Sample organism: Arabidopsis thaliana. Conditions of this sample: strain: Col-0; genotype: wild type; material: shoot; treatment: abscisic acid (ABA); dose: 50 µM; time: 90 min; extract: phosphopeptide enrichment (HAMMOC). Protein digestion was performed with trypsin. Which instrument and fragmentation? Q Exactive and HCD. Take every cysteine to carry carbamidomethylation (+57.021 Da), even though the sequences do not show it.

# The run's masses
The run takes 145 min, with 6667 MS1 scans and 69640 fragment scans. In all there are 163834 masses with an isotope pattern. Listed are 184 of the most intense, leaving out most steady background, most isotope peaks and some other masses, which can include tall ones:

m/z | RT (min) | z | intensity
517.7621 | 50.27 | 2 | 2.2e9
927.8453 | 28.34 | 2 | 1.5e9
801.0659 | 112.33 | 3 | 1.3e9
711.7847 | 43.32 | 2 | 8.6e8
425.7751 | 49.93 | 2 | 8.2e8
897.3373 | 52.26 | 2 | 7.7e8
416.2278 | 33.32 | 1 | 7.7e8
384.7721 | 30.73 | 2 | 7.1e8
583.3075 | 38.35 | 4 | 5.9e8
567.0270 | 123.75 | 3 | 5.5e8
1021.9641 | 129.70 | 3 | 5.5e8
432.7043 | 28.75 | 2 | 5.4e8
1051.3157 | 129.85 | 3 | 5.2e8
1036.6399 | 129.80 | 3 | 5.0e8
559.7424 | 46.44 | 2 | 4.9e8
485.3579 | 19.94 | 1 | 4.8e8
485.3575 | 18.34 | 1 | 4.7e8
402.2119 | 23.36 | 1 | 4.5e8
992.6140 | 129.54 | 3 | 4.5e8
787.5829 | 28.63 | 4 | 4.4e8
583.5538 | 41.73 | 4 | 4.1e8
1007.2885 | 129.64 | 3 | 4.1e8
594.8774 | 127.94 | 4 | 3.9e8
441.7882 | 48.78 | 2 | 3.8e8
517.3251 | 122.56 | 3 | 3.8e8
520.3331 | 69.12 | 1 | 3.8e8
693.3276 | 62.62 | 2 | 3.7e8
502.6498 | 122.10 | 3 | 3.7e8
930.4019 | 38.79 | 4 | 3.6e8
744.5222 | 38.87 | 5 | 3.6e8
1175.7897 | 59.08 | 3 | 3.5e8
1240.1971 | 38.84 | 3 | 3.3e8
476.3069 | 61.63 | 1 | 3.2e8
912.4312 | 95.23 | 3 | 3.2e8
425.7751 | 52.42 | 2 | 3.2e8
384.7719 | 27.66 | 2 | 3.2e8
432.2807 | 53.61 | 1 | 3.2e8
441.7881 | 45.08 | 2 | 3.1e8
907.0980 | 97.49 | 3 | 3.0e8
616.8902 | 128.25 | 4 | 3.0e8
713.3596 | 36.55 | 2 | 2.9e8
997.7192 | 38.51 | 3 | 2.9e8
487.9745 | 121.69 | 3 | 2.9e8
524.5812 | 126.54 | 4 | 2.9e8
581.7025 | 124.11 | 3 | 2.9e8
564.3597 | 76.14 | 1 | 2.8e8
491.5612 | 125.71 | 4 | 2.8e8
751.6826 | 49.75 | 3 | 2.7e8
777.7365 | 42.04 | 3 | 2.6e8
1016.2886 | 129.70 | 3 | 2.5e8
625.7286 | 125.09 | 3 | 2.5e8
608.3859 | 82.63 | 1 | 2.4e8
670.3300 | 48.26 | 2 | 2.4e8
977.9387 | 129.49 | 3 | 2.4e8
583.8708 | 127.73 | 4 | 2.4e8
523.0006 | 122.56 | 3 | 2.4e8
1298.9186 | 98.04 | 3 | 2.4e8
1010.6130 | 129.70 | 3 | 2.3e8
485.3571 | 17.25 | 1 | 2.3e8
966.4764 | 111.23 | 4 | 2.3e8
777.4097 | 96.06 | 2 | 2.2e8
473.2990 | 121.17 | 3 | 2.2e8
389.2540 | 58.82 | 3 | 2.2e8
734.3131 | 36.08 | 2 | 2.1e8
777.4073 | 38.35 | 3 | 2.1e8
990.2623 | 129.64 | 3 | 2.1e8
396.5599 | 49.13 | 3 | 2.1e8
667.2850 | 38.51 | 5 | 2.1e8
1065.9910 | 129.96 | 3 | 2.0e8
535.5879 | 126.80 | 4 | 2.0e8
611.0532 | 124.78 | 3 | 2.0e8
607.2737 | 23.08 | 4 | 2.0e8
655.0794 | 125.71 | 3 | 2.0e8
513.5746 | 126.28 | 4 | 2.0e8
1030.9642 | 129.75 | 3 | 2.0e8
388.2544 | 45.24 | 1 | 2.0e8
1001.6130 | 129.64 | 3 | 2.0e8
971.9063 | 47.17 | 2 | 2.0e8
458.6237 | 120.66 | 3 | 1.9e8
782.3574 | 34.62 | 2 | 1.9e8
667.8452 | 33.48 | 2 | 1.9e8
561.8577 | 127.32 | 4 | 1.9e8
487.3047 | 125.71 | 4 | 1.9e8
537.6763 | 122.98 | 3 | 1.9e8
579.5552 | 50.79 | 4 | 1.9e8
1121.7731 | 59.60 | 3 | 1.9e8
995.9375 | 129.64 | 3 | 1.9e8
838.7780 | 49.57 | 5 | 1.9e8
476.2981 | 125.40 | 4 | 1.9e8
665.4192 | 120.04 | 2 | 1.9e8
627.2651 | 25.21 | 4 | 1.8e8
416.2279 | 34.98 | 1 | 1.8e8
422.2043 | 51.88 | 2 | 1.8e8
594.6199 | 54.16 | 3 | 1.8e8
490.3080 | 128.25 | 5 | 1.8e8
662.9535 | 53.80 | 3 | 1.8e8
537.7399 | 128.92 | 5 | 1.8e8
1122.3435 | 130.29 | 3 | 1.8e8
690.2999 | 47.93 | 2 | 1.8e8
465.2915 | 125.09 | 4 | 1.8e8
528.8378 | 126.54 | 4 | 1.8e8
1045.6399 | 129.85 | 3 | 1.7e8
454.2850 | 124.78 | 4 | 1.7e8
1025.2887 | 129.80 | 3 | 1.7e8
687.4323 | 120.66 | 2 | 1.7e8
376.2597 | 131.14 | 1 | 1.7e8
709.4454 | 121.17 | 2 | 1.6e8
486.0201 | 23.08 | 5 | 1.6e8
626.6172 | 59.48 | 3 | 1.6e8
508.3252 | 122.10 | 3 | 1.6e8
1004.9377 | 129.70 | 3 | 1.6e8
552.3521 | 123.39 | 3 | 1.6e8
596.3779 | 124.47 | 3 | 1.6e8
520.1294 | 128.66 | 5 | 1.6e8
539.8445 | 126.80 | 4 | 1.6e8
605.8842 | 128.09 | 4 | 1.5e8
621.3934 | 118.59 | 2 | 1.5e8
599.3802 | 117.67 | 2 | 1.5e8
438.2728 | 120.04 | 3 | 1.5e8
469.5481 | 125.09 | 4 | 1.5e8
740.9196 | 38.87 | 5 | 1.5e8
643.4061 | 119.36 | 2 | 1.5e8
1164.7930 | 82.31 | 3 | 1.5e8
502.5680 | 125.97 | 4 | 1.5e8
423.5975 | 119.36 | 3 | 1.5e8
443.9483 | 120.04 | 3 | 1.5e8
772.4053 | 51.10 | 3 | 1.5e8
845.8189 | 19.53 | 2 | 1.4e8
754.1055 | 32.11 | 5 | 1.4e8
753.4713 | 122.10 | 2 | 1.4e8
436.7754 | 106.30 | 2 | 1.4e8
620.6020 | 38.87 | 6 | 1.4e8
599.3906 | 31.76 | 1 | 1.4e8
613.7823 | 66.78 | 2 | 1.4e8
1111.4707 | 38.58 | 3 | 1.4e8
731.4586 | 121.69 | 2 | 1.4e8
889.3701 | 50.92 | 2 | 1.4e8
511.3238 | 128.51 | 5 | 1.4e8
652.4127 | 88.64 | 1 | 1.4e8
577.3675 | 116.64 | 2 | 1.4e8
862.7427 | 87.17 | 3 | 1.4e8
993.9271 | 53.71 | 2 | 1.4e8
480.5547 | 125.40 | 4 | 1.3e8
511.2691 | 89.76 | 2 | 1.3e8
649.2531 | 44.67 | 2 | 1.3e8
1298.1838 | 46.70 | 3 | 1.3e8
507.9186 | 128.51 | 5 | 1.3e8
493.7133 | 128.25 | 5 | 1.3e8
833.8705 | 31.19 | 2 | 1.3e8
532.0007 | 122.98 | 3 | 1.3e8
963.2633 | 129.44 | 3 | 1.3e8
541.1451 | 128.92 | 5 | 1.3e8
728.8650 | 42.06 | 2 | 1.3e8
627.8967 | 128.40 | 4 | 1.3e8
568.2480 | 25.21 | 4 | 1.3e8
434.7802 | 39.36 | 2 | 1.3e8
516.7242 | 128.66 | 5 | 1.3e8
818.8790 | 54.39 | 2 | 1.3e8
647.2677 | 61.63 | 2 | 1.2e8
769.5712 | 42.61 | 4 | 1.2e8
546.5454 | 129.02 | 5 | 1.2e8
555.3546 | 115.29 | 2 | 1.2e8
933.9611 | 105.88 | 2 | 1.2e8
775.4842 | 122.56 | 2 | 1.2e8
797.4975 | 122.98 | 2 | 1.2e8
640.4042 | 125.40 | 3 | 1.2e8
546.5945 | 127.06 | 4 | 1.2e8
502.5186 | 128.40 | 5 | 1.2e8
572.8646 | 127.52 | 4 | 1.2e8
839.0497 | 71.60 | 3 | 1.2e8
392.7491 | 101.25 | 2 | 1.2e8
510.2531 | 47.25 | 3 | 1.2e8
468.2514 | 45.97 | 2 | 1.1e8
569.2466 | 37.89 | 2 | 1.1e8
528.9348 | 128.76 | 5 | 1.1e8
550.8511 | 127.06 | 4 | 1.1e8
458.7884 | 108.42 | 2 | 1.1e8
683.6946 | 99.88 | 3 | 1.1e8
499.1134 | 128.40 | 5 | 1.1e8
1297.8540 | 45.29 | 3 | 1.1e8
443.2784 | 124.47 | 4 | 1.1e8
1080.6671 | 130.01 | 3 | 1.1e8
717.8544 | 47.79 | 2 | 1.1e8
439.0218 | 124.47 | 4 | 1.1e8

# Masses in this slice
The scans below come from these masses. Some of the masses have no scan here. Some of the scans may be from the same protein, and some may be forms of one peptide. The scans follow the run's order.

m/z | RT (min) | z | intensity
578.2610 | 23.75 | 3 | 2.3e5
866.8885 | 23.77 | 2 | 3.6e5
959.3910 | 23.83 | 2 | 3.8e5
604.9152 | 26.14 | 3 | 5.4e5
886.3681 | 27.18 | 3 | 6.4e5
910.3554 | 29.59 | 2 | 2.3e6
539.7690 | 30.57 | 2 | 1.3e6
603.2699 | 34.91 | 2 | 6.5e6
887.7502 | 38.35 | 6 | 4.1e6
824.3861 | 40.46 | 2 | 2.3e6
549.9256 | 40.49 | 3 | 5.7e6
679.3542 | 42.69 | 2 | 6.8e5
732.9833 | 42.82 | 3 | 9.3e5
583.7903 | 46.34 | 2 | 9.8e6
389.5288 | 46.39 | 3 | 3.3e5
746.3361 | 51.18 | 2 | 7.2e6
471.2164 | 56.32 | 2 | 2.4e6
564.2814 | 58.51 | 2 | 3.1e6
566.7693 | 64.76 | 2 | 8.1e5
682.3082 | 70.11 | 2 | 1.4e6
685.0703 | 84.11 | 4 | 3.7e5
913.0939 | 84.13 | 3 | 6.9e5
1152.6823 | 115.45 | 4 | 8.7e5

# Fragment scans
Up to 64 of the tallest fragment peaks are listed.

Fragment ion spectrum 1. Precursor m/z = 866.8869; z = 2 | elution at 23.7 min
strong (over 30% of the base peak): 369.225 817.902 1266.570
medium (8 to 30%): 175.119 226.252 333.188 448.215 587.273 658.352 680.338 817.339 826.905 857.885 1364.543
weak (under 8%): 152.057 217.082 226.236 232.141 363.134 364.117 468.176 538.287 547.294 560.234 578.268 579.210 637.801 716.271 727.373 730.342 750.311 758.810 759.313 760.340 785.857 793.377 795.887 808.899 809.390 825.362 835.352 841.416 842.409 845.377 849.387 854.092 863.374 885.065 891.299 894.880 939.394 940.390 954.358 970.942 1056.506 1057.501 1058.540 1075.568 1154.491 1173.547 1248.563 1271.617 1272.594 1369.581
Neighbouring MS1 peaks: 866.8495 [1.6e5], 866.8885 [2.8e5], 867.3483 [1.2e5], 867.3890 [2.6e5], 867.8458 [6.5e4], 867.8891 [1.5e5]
Peak annotations: 175.12 [y1]; 217.08 [int SE]; 369.23 [y3]; 538.29 [y10-98^2+]; 560.23 [b6]; 578.27 [y10-18^2+]; 587.27 [y10^2+]; 637.80 [y11^2+]; 730.34 [y13^2+]; 785.86 [y14-18^2+]; 793.38 [y6]; 817.90 [parent-98^2+]; 857.89 [parent-18^2+]; 940.39 [b10]; 1075.57 [y10-98]; 1173.55 [y10]; 1266.57 [b13-98]; 1364.54 [b13]
Peptide: GSEGQTPPGESRT[+79.9663]PPR
Est. probability: 0.70
Other possibilities: GSEGQTPPGES[+79.9663]RTPPR [0.15]
From: Probable inactive receptor kinase At2g26730 (At2g26730, O48788)

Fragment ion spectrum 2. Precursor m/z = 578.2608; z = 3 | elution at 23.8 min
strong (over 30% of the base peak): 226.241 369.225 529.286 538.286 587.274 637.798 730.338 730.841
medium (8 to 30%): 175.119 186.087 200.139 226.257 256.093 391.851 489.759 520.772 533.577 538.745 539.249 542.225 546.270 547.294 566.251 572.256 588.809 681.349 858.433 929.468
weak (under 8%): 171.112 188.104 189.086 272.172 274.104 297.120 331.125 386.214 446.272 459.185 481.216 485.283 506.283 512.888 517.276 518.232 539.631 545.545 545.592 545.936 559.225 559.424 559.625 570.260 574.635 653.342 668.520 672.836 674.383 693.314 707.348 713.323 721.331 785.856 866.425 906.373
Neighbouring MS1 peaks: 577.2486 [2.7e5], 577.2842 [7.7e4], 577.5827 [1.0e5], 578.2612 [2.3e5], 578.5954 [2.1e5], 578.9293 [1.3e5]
Peak annotations: 175.12 [y1]; 186.09 [int GQ]; 256.09 [b3-18]; 272.17 [y2]; 274.10 [b3]; 331.13 [b4]; 369.23 [y3]; 459.19 [b5]; 481.22 [y8-18^2+]; 489.76 [y9-98^2+]; 538.29 [y10-98^2+]; 538.75 [y9^2+]; 542.23 [b6-18]; 572.26 [parent-18^3+]; 587.27 [y10^2+]; 588.81 [y11-98^2+]; 637.80 [y11^2+]; 681.35 [y13-98^2+]; 693.31 [y12-17^2+]; 721.33 [y13-18^2+]; 730.34 [y13^2+]; 730.84 [b15-98^2+]; 785.86 [y14-18^2+]
Peptide: GSEGQTPPGESRT[+79.9663]PPR
Est. probability: 0.75
Other possibilities: GSEGQTPPGES[+79.9663]RTPPR [0.25]
From: Probable inactive receptor kinase At2g26730 (At2g26730, O48788)

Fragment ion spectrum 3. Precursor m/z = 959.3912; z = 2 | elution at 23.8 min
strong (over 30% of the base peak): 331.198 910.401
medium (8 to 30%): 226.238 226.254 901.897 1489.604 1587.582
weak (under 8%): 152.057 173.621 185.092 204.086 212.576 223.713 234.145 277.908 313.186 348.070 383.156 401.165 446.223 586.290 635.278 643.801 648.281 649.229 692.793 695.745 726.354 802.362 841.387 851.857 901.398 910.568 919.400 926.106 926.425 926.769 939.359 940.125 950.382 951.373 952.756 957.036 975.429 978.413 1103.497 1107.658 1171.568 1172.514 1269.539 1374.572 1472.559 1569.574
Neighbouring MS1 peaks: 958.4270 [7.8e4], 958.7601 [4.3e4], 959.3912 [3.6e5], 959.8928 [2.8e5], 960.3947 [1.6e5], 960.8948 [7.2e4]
Peak annotations: 185.09 [int PS]; 234.15 [y2]; 313.19 [y3-18]; 331.20 [y3]; 401.17 [b4-18]; 446.22 [y4]; 586.29 [y11-98^2+]; 635.28 [y11^2+]; 643.80 [y12-98^2+]; 648.28 [y6]; 649.23 [b6]; 692.79 [y12^2+]; 802.36 [y15-98^2+]; 910.40 [parent-98^2+]; 950.38 [parent-18^2+]; 975.43 [b9]; 1103.50 [b10]; 1171.57 [y11-98]; 1172.51 [b11-98]; 1269.54 [y11]; 1374.57 [b13-98]; 1472.56 [b13]; 1489.60 [b14-98]; 1569.57 [b14-18]; 1587.58 [b14]
Peptide: SETTDDGLRQS[+79.9663]SDDPSK
Est. probability: 0.95
From: Probable inactive receptor kinase At2g26730 (At2g26730, O48788)

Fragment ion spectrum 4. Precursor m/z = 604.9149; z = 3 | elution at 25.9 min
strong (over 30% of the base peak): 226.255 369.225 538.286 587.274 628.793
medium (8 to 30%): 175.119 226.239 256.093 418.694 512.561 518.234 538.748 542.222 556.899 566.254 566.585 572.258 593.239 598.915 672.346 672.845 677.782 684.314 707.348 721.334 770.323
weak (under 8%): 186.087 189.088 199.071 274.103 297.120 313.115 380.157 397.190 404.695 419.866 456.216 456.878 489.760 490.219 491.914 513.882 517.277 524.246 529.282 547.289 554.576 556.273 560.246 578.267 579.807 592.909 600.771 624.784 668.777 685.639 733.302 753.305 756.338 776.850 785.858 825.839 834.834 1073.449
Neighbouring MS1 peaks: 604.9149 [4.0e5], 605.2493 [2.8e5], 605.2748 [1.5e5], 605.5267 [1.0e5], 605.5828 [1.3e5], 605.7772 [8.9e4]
Peak annotations: 175.12 [y1]; 186.09 [int GQ]; 256.09 [b3-18]; 274.10 [b3]; 313.12 [b4-18]; 369.23 [y3]; 397.19 [y6^2+]; 489.76 [y9-98^2+]; 490.22 [y8^2+]; 513.88 [y13^3+]; 538.29 [y10-98^2+]; 538.75 [y9^2+]; 542.22 [b6-98]; 556.90 [y14^3+]; 572.26 [parent-98^3+]; 578.27 [y10-18^2+]; 587.27 [y10^2+]; 598.92 [parent-18^3+]; 628.79 [y11-98^2+]; 668.78 [y11-18^2+]; 677.78 [y11^2+]; 721.33 [y13-98^2+]; 733.30 [y12-17^2+]; 770.32 [y13^2+]; 785.86 [y14-98^2+]; 825.84 [y14-18^2+]
Peptide: GSEGQT[+79.9663]PPGESRT[+79.9663]PPR
Est. probability: 0.75
Other possibilities: GSEGQT[+79.9663]PPGES[+79.9663]RTPPR [0.20]
From: Probable inactive receptor kinase At2g26730 (At2g26730, O48788)

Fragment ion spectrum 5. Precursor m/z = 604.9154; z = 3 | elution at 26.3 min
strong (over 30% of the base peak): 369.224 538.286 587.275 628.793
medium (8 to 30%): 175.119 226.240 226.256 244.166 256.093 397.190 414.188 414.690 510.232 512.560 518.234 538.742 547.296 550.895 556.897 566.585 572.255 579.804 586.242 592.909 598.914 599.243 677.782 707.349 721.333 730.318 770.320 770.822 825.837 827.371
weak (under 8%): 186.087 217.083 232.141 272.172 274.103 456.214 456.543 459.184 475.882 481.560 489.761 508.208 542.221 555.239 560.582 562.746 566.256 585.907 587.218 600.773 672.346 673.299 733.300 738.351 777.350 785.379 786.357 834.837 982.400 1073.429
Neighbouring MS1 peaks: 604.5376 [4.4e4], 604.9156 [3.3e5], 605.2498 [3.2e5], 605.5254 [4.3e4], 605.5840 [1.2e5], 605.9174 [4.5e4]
Peak annotations: 175.12 [y1]; 186.09 [int GQ]; 217.08 [int SE]; 256.09 [b3-18]; 272.17 [y2]; 274.10 [b3]; 369.22 [y3]; 397.19 [y6^2+]; 459.18 [b5]; 489.76 [y9-98^2+]; 538.29 [y10-98^2+]; 538.74 [y9^2+]; 542.22 [b6-98]; 556.90 [y14^3+]; 572.26 [parent-98^3+]; 585.91 [y15^3+]; 586.24 [y15^3+ iso1]; 587.28 [y10^2+]; 598.91 [parent-18^3+]; 599.24 [parent-17^3+]; 628.79 [y11-98^2+]; 677.78 [y11^2+]; 721.33 [y13-98^2+]; 733.30 [y12-17^2+]; 770.32 [y13^2+]; 770.82 [b15-98^2+]; 825.84 [y14-18^2+]; 834.84 [y14^2+]
Peptide: GSEGQT[+79.9663]PPGESRT[+79.9663]PPR
Est. probability: 0.70
Other possibilities: GSEGQT[+79.9663]PPGES[+79.9663]RTPPR [0.30]
From: Probable inactive receptor kinase At2g26730 (At2g26730, O48788)

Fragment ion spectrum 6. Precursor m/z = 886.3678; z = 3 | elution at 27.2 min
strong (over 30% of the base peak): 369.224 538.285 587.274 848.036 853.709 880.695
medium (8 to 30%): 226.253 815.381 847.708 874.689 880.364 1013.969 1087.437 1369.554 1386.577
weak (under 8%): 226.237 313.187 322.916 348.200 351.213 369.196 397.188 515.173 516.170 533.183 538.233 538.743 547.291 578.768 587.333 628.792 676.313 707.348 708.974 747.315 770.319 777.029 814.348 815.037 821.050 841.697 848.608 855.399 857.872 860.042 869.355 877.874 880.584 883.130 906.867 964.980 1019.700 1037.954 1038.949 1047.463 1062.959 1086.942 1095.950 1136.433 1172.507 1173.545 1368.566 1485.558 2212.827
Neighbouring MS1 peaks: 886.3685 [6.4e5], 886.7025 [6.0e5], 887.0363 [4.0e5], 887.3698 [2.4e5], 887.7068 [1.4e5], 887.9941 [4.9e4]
Peak annotations: 313.19 [int PSK]; 348.20 [y6-98^2+]; 351.21 [y3-18]; 369.22 [y3]; 397.19 [y6^2+]; 515.17 [b5-18]; 533.18 [b5]; 538.29 [y10-98^2+]; 538.74 [y9^2+]; 587.27 [y10^2+]; 628.79 [y11-98^2+]; 770.32 [y13^2+]; 853.71 [parent-98^3+]; 857.87 [y16-98^2+]; 869.36 [y15-18^2+]; 880.36 [parent-18^3+]; 880.70 [parent-17^3+]; 906.87 [y16^2+]; 1013.97 [y19-98^2+]; 1062.96 [y19^2+]; 1095.95 [b21-98^2+]; 1136.43 [b21-17^2+]; 1172.51 [y22-98^2+]; 1173.55 [y10]; 1386.58 [b14-98]
Peptide: QSSDDPSKGSEGQT[+79.9663]PPGESRT[+79.9663]PPR
Est. probability: 0.75
Other possibilities: QSSDDPSKGSEGQT[+79.9663]PPGES[+79.9663]RTPPR [0.15]
From: Probable inactive receptor kinase At2g26730 (At2g26730, O48788)

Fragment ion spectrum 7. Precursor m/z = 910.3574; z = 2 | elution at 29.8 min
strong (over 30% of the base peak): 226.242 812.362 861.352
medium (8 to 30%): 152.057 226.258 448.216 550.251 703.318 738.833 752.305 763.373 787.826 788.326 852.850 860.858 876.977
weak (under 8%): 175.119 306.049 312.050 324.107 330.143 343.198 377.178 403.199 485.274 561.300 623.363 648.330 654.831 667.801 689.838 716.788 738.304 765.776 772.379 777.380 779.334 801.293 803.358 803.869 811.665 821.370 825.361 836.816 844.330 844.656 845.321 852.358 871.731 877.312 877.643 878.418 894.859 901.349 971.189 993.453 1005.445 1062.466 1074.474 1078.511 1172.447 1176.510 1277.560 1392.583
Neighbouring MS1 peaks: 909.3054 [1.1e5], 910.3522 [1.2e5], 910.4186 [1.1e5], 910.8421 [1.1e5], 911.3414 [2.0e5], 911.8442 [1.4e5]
Peak annotations: 175.12 [y1]; 330.14 [b4]; 377.18 [y3]; 448.22 [y4]; 561.30 [y5]; 648.33 [y6]; 777.38 [y7]; 878.42 [y8]; 901.35 [parent-18^2+]; 993.45 [y9]; 1062.47 [y10-98]; 1176.51 [y11-98]; 1277.56 [y12-98]; 1392.58 [y13-98]
Peptide: GANSDTNS[+79.9663]DTESIASDR
Est. probability: 0.95
From: Respiratory burst oxidase homolog protein D (RBOHD, Q9FIJ0)

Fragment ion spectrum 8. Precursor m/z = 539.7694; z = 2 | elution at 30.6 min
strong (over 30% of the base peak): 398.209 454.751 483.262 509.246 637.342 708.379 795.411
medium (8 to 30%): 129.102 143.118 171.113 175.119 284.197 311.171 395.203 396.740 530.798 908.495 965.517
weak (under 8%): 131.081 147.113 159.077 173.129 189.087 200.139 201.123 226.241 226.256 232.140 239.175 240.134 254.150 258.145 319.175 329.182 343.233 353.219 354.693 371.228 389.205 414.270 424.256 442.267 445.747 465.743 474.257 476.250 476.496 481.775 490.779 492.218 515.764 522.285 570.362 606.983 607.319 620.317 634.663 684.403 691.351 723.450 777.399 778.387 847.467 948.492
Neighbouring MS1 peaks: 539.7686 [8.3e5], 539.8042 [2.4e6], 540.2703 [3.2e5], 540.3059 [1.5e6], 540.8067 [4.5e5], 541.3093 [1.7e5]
Peak annotations: 129.10 [y1-18]; 147.11 [y1]; 189.09 [b2]; 396.74 [y8-98^2+]; 490.78 [parent-98^2+]; 723.45 [y7]
Peptide: TSS[+79.9663]AAIHALK
Est. probability: 0.85
From: Respiratory burst oxidase homolog protein D (RBOHD, Q9FIJ0)
Apparently also in the isolation window: LGLSAKNYGR, charge 2, m/z 539.80; its peaks: 171.11 [b2]; 175.12 [y1]; 232.14 [y2]; 284.20 [b3]; 371.23 [b4]; 395.20 [y3]; 442.27 [b5]; 509.25 [y4]; 570.36 [b6]; 637.34 [y5]; 684.40 [b7]; 708.38 [y6]; 795.41 [y7]; 847.47 [b8]; 908.50 [y8]; 965.52 [y9]

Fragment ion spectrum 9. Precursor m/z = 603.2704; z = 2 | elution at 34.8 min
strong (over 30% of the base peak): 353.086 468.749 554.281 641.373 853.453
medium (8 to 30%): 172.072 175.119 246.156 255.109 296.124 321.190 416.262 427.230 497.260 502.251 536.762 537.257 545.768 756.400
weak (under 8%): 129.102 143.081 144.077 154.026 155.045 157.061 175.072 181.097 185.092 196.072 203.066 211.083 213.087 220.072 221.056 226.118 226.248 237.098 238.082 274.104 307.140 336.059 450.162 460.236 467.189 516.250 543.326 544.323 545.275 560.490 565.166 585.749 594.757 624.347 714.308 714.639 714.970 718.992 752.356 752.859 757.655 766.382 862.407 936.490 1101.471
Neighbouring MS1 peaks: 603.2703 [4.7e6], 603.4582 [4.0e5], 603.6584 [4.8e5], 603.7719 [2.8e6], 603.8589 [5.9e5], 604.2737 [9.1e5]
Peak annotations: 144.08 [a2]; 155.05 [b2-17]; 172.07 [b2]; 175.12 [y1]; 185.09 [int PD-28]; 213.09 [int PD]; 226.12 [int PQ]; 246.16 [y2]; 255.11 [b3-98]; 321.19 [y6^2+]; 336.06 [b3-17]; 353.09 [b3]; 416.26 [y4]; 427.23 [y8^2+]; 467.19 [b5-98]; 468.75 [y9-98^2+]; 497.26 [y10-98^2+]; 544.32 [y5]; 554.28 [parent-98^2+]; 565.17 [b5]; 594.76 [parent-17^2+]; 624.35 [y6-17]; 641.37 [y6]; 756.40 [y7]; 853.45 [y8]; 862.41 [b9-98]; 936.49 [y9-98]
Peptide: NGT[+79.9663]PDPQGIAR
Est. probability: 0.99
From: Pumilio homolog 3 (APUM3, Q9ZW02)

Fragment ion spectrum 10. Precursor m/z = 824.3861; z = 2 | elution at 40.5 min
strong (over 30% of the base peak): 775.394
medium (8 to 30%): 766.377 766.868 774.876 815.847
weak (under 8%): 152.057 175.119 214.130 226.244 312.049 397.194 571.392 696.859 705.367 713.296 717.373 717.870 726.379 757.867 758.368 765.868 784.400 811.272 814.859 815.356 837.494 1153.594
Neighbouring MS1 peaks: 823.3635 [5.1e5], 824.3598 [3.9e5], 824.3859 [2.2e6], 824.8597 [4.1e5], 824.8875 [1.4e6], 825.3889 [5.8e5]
Peak annotations: 175.12 [y1]; 214.13 [b2]; 397.19 [b4-98]; 571.39 [y5]; 713.30 [b7-98]; 775.39 [parent-98^2+]; 811.27 [b7]; 837.49 [y7]; 1153.59 [y10]
Peptide: RGNS[+79.9663]SNDHELGILR
Est. probability: 0.90
From: Respiratory burst oxidase homolog protein D (RBOHD, Q9FIJ0)

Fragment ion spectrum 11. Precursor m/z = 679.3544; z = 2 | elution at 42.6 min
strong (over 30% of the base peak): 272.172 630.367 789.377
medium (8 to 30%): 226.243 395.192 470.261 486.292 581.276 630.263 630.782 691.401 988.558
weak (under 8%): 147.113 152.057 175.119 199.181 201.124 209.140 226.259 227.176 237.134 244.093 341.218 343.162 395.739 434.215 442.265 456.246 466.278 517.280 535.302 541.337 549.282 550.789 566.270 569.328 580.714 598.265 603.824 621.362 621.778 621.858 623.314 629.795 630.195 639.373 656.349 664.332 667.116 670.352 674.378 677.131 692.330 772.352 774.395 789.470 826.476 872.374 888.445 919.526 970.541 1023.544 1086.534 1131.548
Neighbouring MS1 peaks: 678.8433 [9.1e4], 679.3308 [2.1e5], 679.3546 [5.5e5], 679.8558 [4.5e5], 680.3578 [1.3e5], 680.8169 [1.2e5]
Peak annotations: 175.12 [y1]; 199.18 [a2]; 227.18 [b2]; 244.09 [int NE]; 272.17 [y2]; 341.22 [b3]; 343.16 [int NEV]; 395.19 [y6^2+]; 395.74 [y7-98^2+]; 442.27 [a4]; 456.25 [int LNEV]; 470.26 [b4]; 517.28 [y9-98^2+]; 541.34 [a5]; 566.27 [y9^2+]; 569.33 [b5]; 630.37 [parent-98^2+]; 670.35 [parent-18^2+]; 691.40 [y6-98]; 692.33 [y5]; 772.35 [y6-17]; 789.38 [y6]; 888.45 [y7]; 988.56 [b9-98]; 1086.53 [b9]
Peptide: LLNEVPPRS[+79.9663]PR
Est. probability: 0.99
From: At1g49000 (At1g49000, Q9M9A2)

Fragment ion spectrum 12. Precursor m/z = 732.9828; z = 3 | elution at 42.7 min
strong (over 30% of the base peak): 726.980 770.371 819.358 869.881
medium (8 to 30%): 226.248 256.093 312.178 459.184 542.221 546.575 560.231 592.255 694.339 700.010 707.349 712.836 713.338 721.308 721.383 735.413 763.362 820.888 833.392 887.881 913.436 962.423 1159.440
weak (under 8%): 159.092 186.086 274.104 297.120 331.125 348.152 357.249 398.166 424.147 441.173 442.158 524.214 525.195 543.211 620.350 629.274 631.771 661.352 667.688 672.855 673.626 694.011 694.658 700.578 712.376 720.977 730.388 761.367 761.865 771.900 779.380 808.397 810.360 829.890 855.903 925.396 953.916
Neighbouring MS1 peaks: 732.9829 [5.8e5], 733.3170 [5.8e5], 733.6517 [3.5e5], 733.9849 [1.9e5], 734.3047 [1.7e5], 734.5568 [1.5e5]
Peak annotations: 186.09 [int GQ]; 256.09 [b3-18]; 274.10 [b3]; 331.13 [b4]; 441.17 [b5-18]; 442.16 [b5-17]; 459.18 [b5]; 542.22 [b6-18]; 560.23 [b6]; 629.27 [y10^2+]; 726.98 [parent-18^3+]; 735.41 [y7-98]; 770.37 [y14-98^2+]; 810.36 [y14-18^2+]; 819.36 [y14^2+]; 820.89 [y15-98^2+]; 833.39 [y7]; 869.88 [y15^2+]; 913.44 [y17-98^2+]; 925.40 [y16-17^2+]; 953.92 [y17-17^2+]; 962.42 [y17^2+]
Peptide: GSEGQTPPGESRT[+79.9663]PPRSVT[+79.9663]P
Est. probability: 0.40
Other possibilities: GSEGQTPPGESRT[+79.9663]PPRS[+79.9663]VTP [0.20]; GSEGQTPPGES[+79.9663]RTPPRSVT[+79.9663]P [0.20]; GSEGQTPPGES[+79.9663]RTPPRS[+79.9663]VTP [0.10]
From: Probable inactive receptor kinase At2g26730 (At2g26730, O48788)

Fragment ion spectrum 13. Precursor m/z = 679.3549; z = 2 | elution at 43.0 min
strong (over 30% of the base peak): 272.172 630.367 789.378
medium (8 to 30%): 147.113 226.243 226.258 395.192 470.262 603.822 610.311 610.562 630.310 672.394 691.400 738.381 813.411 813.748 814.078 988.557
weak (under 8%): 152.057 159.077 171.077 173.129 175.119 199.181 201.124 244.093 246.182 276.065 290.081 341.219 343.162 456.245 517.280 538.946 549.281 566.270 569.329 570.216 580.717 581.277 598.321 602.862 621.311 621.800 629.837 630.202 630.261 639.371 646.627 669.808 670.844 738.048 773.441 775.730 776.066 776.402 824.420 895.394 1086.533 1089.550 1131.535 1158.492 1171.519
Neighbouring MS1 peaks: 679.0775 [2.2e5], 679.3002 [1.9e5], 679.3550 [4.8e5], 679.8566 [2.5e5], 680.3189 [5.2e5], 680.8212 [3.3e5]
Same precursor as scan 11 and at about the same time. Shared peaks include scan 11's b4, b5, b9, y1, y2, y6, y6^2+ and y9^2+.
Peak annotations: 175.12 [y1]; 199.18 [a2]; 244.09 [int NE]; 272.17 [y2]; 341.22 [b3]; 343.16 [int NEV]; 395.19 [y6^2+]; 456.25 [int LNEV]; 470.26 [b4]; 517.28 [y9-98^2+]; 566.27 [y9^2+]; 569.33 [b5]; 630.37 [parent-98^2+]; 670.84 [parent-17^2+]; 691.40 [y6-98]; 789.38 [y6]; 988.56 [b9-98]; 1086.53 [b9]; 1131.54 [y9]
Peptide: LLNEVPPRS[+79.9663]PR
Est. probability: 0.99
From: At1g49000 (At1g49000, Q9M9A2)

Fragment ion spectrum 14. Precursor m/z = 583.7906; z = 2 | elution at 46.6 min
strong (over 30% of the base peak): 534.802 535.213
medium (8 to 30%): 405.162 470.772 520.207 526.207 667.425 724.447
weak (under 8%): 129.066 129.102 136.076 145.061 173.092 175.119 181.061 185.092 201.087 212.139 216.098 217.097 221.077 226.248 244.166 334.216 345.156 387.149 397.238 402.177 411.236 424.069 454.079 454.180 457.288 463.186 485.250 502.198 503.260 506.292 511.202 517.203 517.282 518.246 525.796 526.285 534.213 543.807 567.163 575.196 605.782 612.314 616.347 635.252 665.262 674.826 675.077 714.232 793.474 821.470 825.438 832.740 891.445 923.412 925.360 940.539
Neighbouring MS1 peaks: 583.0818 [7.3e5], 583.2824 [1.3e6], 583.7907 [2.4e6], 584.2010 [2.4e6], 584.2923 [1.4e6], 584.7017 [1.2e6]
Peak annotations: 129.07 [b2]; 129.10 [y1-18]; 244.17 [y2]; 334.22 [y6^2+]; 345.16 [b4-98]; 397.24 [y8-98^2+]; 402.18 [b5-98]; 457.29 [y4]; 470.77 [y9-98^2+]; 506.29 [y10-98^2+]; 534.80 [parent-98^2+]; 612.31 [b7-98]; 667.43 [y6]; 724.45 [y7]; 793.47 [y8-98]; 825.44 [b9-98]; 891.45 [y8]; 923.41 [b9]; 940.54 [y9-98]
Peptide: GAFS[+79.9663]GPLGRPK
Est. probability: 0.99
From: Respiratory burst oxidase homolog protein D (RBOHD, Q9FIJ0)

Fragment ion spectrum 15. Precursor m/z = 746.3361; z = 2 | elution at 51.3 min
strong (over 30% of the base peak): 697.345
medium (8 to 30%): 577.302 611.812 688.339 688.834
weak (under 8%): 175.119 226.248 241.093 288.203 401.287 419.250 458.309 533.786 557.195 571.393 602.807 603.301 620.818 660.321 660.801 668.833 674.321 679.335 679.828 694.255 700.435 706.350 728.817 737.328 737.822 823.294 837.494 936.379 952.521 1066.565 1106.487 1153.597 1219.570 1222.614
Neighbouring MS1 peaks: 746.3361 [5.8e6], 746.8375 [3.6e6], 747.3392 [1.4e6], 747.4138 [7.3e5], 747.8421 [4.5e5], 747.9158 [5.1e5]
Against scan 10, this peptide measures about 156.10 Da lighter. The peaks in common include that scan's y1, y5, y7 and y10.
Peak annotations: 175.12 [y1]; 241.09 [b3-98]; 288.20 [y2]; 401.29 [y3]; 419.25 [y7^2+]; 458.31 [y4]; 533.79 [y9^2+]; 557.20 [b6-98]; 571.39 [y5]; 577.30 [y10^2+]; 611.81 [y11-98^2+]; 660.80 [y11^2+]; 668.83 [y12-98^2+]; 694.26 [b7-98]; 697.35 [parent-98^2+]; 700.44 [y6]; 737.33 [parent-18^2+]; 737.82 [parent-17^2+]; 823.29 [b8-98]; 837.49 [y7]; 936.38 [b9-98]; 952.52 [y8]; 1066.57 [y9]; 1106.49 [b11-98]; 1153.60 [y10]; 1219.57 [b12-98]; 1222.61 [y11-98]
Peptide: GNS[+79.9663]SNDHELGILR
Est. probability: 0.99
From: Respiratory burst oxidase homolog protein D (RBOHD, Q9FIJ0)

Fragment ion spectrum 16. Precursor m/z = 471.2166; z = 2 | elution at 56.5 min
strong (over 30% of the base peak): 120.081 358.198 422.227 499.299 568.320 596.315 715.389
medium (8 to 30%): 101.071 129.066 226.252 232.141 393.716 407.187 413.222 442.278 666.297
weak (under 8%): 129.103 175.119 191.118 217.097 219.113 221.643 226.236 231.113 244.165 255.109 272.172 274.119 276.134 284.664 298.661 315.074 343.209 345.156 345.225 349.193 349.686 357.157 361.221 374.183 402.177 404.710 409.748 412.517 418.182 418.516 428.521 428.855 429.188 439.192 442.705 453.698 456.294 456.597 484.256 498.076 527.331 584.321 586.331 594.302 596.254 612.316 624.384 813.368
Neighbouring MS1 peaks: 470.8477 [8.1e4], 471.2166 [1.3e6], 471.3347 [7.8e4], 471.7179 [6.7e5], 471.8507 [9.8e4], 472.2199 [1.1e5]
Relative to scan 14, the neutral mass is about 225.15 Da lighter. Shared peaks include scan 14's b2. Shifted by that mass, divided by the ion's charge: scan 14's y4 to 232.14 (y2 here), y6 to 442.28 (y4 here), y6^2+ to 221.64 (y4^2+ here), y7 to 499.30 (y5 here), y8 to 666.30 (y6 here).
Peak annotations: 101.07 [a2]; 120.08 [immonium F]; 129.07 [b2]; 175.12 [y1]; 191.12 [int AF-28]; 219.11 [int AF]; 221.64 [y4^2+]; 232.14 [y2]; 276.13 [b3]; 284.66 [y6-98^2+]; 315.07 [int FS[+79.9663]]; 345.16 [b4-98]; 345.23 [y3]; 358.20 [y7-98^2+]; 393.72 [y8-98^2+]; 402.18 [b5-98]; 407.19 [y7^2+]; 422.23 [parent-98^2+]; 442.28 [y4]; 442.71 [y8^2+]; 499.30 [y5]; 568.32 [y6-98]; 612.32 [b7-98]; 666.30 [y6]; 715.39 [y7-98]; 813.37 [y7]
Peptide: GAFS[+79.9663]GPLGR
Est. probability: 0.99
From: Respiratory burst oxidase homolog protein D (RBOHD, Q9FIJ0)

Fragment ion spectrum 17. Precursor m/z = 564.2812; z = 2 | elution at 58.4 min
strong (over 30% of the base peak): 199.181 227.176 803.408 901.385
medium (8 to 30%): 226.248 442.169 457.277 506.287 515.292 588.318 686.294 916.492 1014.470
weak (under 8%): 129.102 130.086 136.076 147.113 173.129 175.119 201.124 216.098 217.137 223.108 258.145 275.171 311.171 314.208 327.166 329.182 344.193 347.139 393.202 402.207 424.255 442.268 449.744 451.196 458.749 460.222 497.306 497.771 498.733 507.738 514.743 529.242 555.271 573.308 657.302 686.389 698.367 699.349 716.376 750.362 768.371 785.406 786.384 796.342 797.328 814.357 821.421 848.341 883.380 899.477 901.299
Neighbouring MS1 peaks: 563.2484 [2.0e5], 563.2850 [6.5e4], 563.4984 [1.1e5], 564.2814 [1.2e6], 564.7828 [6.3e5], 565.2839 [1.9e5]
Peak annotations: 129.10 [y1-18]; 130.09 [y1-17]; 147.11 [y1]; 173.13 [int LS-28]; 199.18 [a2]; 201.12 [int LS]; 216.10 [int SQ]; 227.18 [b2]; 258.15 [y2-17]; 275.17 [y2]; 311.17 [int LSQ-18]; 314.21 [b3]; 329.18 [int LSQ]; 344.19 [y3-98]; 347.14 [int SQM]; 402.21 [y7-98^2+]; 424.26 [b4-18]; 442.17 [y3]; 442.27 [b4]; 451.20 [y7^2+]; 457.28 [y4-98]; 458.75 [y8-98^2+]; 460.22 [int LSQM]; 498.73 [y8-18^2+]; 507.74 [y8^2+]; 515.29 [parent-98^2+]; 555.27 [parent-18^2+]; 573.31 [b5]; 588.32 [y5-98]; 686.29 [y5]; 686.39 [b6]; 716.38 [y6-98]; 796.34 [y6-18]; 797.33 [y6-17]; 803.41 [y7-98]; 814.36 [y6]; 883.38 [y7-18]; 901.39 [y7]; 916.49 [y8-98]; 1014.47 [y8]
Peptide: ILSQMLS[+79.9663]QK
Est. probability: 0.99
From: Respiratory burst oxidase homolog protein D (RBOHD, Q9FIJ0)

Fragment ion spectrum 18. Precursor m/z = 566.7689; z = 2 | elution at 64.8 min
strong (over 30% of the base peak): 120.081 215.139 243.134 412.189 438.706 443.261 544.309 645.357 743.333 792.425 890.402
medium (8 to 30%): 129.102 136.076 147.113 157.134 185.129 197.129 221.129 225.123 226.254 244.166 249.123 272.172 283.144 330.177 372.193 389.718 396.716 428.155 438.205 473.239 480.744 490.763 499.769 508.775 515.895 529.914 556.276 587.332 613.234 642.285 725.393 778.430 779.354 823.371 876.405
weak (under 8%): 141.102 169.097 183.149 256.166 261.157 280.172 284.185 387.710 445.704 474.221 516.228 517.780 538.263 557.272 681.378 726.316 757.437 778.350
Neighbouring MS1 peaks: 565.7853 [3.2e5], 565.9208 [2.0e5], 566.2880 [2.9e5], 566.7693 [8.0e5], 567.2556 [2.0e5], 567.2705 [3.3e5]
Peak annotations: 120.08 [immonium F]; 129.10 [y1-18]; 147.11 [y1]; 215.14 [a2]; 221.13 [int FT-28]; 225.12 [b2-18]; 243.13 [b2]; 249.12 [int FT]; 261.16 [y2]; 330.18 [y3-98]; 372.19 [b3-18]; 396.72 [y7-98^2+]; 428.16 [y3]; 443.26 [y4-98]; 445.70 [y7^2+]; 473.24 [b4-18]; 517.78 [parent-98^2+]; 544.31 [y5-98]; 642.29 [y5]; 645.36 [y6-98]; 743.33 [y6]; 792.43 [y7-98]; 890.40 [y7]
Peptide: ELFTTLS[+79.9663]NK
Est. probability: 0.99
From: At1g49000 (At1g49000, Q9M9A2)

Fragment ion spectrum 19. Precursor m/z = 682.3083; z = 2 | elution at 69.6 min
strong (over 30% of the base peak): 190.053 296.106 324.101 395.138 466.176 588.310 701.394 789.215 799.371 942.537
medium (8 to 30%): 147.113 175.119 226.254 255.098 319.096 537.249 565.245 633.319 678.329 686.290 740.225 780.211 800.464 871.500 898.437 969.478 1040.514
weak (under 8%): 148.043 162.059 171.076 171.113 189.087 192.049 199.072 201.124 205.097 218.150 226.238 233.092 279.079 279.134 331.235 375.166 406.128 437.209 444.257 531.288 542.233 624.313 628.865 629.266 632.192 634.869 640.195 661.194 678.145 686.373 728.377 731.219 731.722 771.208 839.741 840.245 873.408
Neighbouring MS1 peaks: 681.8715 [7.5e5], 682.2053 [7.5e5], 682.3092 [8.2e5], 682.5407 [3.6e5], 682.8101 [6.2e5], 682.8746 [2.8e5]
Peak annotations: 171.11 [int AV]; 175.12 [y1]; 201.12 [int SL]; 296.11 [a2]; 324.10 [b2]; 395.14 [b3]; 444.26 [y4-98]; 466.18 [b4]; 531.29 [y5-98]; 537.25 [a5]; 542.23 [y4]; 565.25 [b5]; 588.31 [y6-98]; 629.27 [y5]; 633.32 [parent-98^2+]; 678.33 [b6]; 686.29 [y6]; 701.39 [y7-98]; 799.37 [y7]; 800.46 [y8-98]; 871.50 [y9-98]; 898.44 [y8]; 942.54 [y10-98]; 969.48 [y9]; 1040.51 [y10]
Peptide: CYAAVLGSSLS[+79.9663]R
Est. probability: 0.70
Other possibilities: CYAAVLGSS[+79.9663]LSR [0.30]
From: Pumilio homolog 3 (APUM3, Q9ZW02)

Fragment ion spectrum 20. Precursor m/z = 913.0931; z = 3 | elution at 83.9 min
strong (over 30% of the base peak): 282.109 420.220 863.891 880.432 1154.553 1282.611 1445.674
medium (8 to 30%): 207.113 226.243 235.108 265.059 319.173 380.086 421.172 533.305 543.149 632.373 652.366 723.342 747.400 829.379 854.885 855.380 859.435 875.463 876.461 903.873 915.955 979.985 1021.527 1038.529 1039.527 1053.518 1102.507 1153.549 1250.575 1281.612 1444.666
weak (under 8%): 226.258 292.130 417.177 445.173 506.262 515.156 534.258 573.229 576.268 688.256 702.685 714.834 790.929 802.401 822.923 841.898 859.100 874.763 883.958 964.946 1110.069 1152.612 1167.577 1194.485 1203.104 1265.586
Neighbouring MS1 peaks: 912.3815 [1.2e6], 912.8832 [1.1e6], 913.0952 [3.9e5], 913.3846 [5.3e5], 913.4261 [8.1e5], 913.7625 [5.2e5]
Peak annotations: 207.11 [a2]; 235.11 [b2]; 421.17 [b4]; 506.26 [a5]; 534.26 [b5]; 652.37 [y12-98^2+]; 822.92 [y15-98^2+]; 915.96 [y17-98^2+]; 964.95 [y17^2+]; 979.99 [y18-98^2+]; 1053.52 [y19-98^2+]; 1102.51 [y19^2+]; 1110.07 [y20-98^2+]; 1154.55 [b21-17^2+]; 1167.58 [y21-98^2+]; 1203.10 [y22-98^2+]
Peptide: SFADIFQADM[+15.9949]GHPVVQQPSRPAS[+79.9663]R
Est. probability: 0.45
Other possibilities: SFADIFQADM[+15.9949]GHPVVQQPS[+79.9663]RPASR [0.40]
From: Pumilio homolog 3 (APUM3, Q9ZW02)

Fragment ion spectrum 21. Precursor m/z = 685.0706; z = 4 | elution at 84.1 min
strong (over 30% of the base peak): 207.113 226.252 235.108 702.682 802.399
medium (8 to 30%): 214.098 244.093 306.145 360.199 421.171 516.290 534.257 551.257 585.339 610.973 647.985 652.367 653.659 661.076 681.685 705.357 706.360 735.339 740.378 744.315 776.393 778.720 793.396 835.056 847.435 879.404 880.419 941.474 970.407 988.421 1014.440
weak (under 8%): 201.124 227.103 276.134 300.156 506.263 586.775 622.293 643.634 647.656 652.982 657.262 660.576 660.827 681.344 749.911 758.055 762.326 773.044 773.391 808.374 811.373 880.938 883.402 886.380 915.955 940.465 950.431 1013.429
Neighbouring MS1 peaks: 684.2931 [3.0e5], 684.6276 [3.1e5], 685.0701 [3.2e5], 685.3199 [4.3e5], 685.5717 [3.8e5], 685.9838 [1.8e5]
Peak annotations: 207.11 [a2]; 235.11 [b2]; 300.16 [int ADI]; 306.15 [b3]; 421.17 [b4]; 506.26 [a5]; 534.26 [b5]; 643.63 [y17^3+]; 652.37 [y12-98^2+]; 660.58 [parent-98^4+]; 660.83 [parent-98^4+ iso1]; 661.08 [parent-98^4+ iso2]; 735.34 [y19^3+]; 773.04 [y20^3+]; 811.37 [y21^3+]; 835.06 [y22^3+]; 880.42 [b8]; 915.96 [y17-98^2+]
Peptide: SFADIFQADM[+15.9949]GHPVVQQPSRPAS[+79.9663]R
Est. probability: 0.55
Other possibilities: SFADIFQADM[+15.9949]GHPVVQQPS[+79.9663]RPASR [0.35]
From: Pumilio homolog 3 (APUM3, Q9ZW02)

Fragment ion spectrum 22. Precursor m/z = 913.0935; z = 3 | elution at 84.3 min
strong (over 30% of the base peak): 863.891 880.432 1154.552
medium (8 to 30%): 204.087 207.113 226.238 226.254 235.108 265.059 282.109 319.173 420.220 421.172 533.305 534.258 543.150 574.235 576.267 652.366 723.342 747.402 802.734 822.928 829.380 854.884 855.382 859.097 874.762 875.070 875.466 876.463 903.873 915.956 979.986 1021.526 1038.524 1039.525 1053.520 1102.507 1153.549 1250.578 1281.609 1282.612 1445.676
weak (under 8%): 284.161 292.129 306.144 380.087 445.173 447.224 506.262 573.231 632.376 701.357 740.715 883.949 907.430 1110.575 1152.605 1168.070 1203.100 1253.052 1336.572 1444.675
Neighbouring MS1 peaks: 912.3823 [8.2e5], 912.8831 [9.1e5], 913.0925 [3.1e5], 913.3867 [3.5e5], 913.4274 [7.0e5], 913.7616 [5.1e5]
Peak annotations: 207.11 [a2]; 235.11 [b2]; 306.14 [b3]; 421.17 [b4]; 447.22 [int FADI]; 506.26 [a5]; 534.26 [b5]; 652.37 [y12-98^2+]; 701.36 [y12^2+]; 822.93 [y15-98^2+]; 880.43 [b8]; 907.43 [parent-17^3+]; 915.96 [y17-98^2+]; 979.99 [y18-98^2+]; 1053.52 [y19-98^2+]; 1102.51 [y19^2+]; 1203.10 [y22-98^2+]; 1336.57 [b12]
Peptide: SFADIFQADM[+15.9949]GHPVVQQPS[+79.9663]RPASR
Est. probability: 0.45
Other possibilities: SFADIFQADM[+15.9949]GHPVVQQPSRPAS[+79.9663]R [0.45]
From: Pumilio homolog 3 (APUM3, Q9ZW02)

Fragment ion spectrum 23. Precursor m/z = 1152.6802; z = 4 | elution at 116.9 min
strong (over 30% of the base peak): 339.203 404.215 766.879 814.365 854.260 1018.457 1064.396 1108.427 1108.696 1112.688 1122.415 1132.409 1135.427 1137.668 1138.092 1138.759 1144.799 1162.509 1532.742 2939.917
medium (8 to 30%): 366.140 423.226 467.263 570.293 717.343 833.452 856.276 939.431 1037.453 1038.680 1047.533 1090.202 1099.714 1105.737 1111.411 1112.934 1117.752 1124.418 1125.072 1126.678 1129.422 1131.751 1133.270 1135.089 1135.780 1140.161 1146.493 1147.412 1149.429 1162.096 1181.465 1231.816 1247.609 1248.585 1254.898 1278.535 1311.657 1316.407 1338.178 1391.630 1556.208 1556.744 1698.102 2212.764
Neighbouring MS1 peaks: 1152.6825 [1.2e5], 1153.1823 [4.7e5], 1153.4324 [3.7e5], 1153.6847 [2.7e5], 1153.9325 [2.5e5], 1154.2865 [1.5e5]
Peak annotations: none
Peptide: unidentified

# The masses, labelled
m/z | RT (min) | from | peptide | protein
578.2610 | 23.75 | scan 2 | GSEGQTPPGESRT[+79.9663]PPR (site uncertain) | At2g26730
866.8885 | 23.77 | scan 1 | GSEGQTPPGESRT[+79.9663]PPR (site uncertain) | At2g26730
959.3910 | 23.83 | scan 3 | SETTDDGLRQS[+79.9663]SDDPSK | At2g26730
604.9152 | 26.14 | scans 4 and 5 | GSEGQT[+79.9663]PPGESRT[+79.9663]PPR (site uncertain) | At2g26730
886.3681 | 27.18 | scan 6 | QSSDDPSKGSEGQT[+79.9663]PPGESRT[+79.9663]PPR (site uncertain) | At2g26730
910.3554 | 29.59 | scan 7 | GANSDTNS[+79.9663]DTESIASDR | RBOHD
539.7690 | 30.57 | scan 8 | TSS[+79.9663]AAIHALK | RBOHD
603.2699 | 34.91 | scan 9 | NGT[+79.9663]PDPQGIAR | APUM3
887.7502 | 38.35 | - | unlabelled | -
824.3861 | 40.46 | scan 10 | RGNS[+79.9663]SNDHELGILR | RBOHD
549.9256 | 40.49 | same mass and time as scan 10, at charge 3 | RGNS[+79.9663]SNDHELGILR | RBOHD
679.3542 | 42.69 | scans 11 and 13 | LLNEVPPRS[+79.9663]PR | At1g49000 (Q9M9A2)
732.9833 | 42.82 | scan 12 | GSEGQTPPGESRT[+79.9663]PPRSVT[+79.9663]P (site uncertain) | At2g26730
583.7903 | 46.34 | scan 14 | GAFS[+79.9663]GPLGRPK | RBOHD
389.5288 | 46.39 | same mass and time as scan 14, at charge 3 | GAFS[+79.9663]GPLGRPK | RBOHD
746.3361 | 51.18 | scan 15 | GNS[+79.9663]SNDHELGILR | RBOHD
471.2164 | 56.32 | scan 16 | GAFS[+79.9663]GPLGR | RBOHD
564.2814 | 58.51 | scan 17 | ILSQMLS[+79.9663]QK | RBOHD
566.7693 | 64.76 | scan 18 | ELFTTLS[+79.9663]NK | At1g49000 (Q9M9A2)
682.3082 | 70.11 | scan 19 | CYAAVLGSSLS[+79.9663]R (site uncertain) | APUM3
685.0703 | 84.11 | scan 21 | SFADIFQADM[+15.9949]GHPVVQQPSRPAS[+79.9663]R (site uncertain) | APUM3
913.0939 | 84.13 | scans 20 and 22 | SFADIFQADM[+15.9949]GHPVVQQPSRPAS[+79.9663]R (site uncertain) | APUM3
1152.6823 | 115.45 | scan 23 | unlabelled | -

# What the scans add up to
- Scans 1, 2, 3, 4, 5, 6 and 12: 4 peptides of Probable inactive receptor kinase At2g26730 (At2g26730, O48788). These scans cover residues 622-658 of its 658 residues.
- Scans 7, 8, 10, 14, 15, 16 and 17: 7 peptides of Respiratory burst oxidase homolog protein D (RBOHD, Q9FIJ0). These scans cover residues 5-46, 161-170 and 341-349 of its 921 residues.
- Scans 9, 19, 20, 21 and 22: 3 peptides of Pumilio homolog 3 (APUM3, Q9ZW02). These scans cover residues 192-215 and 243-265 of its 964 residues.
- Scans 11, 13 and 18: 2 peptides of At1g49000 (At1g49000, Q9M9A2). These scans cover residues 75-83 and 135-145 of its 156 residues.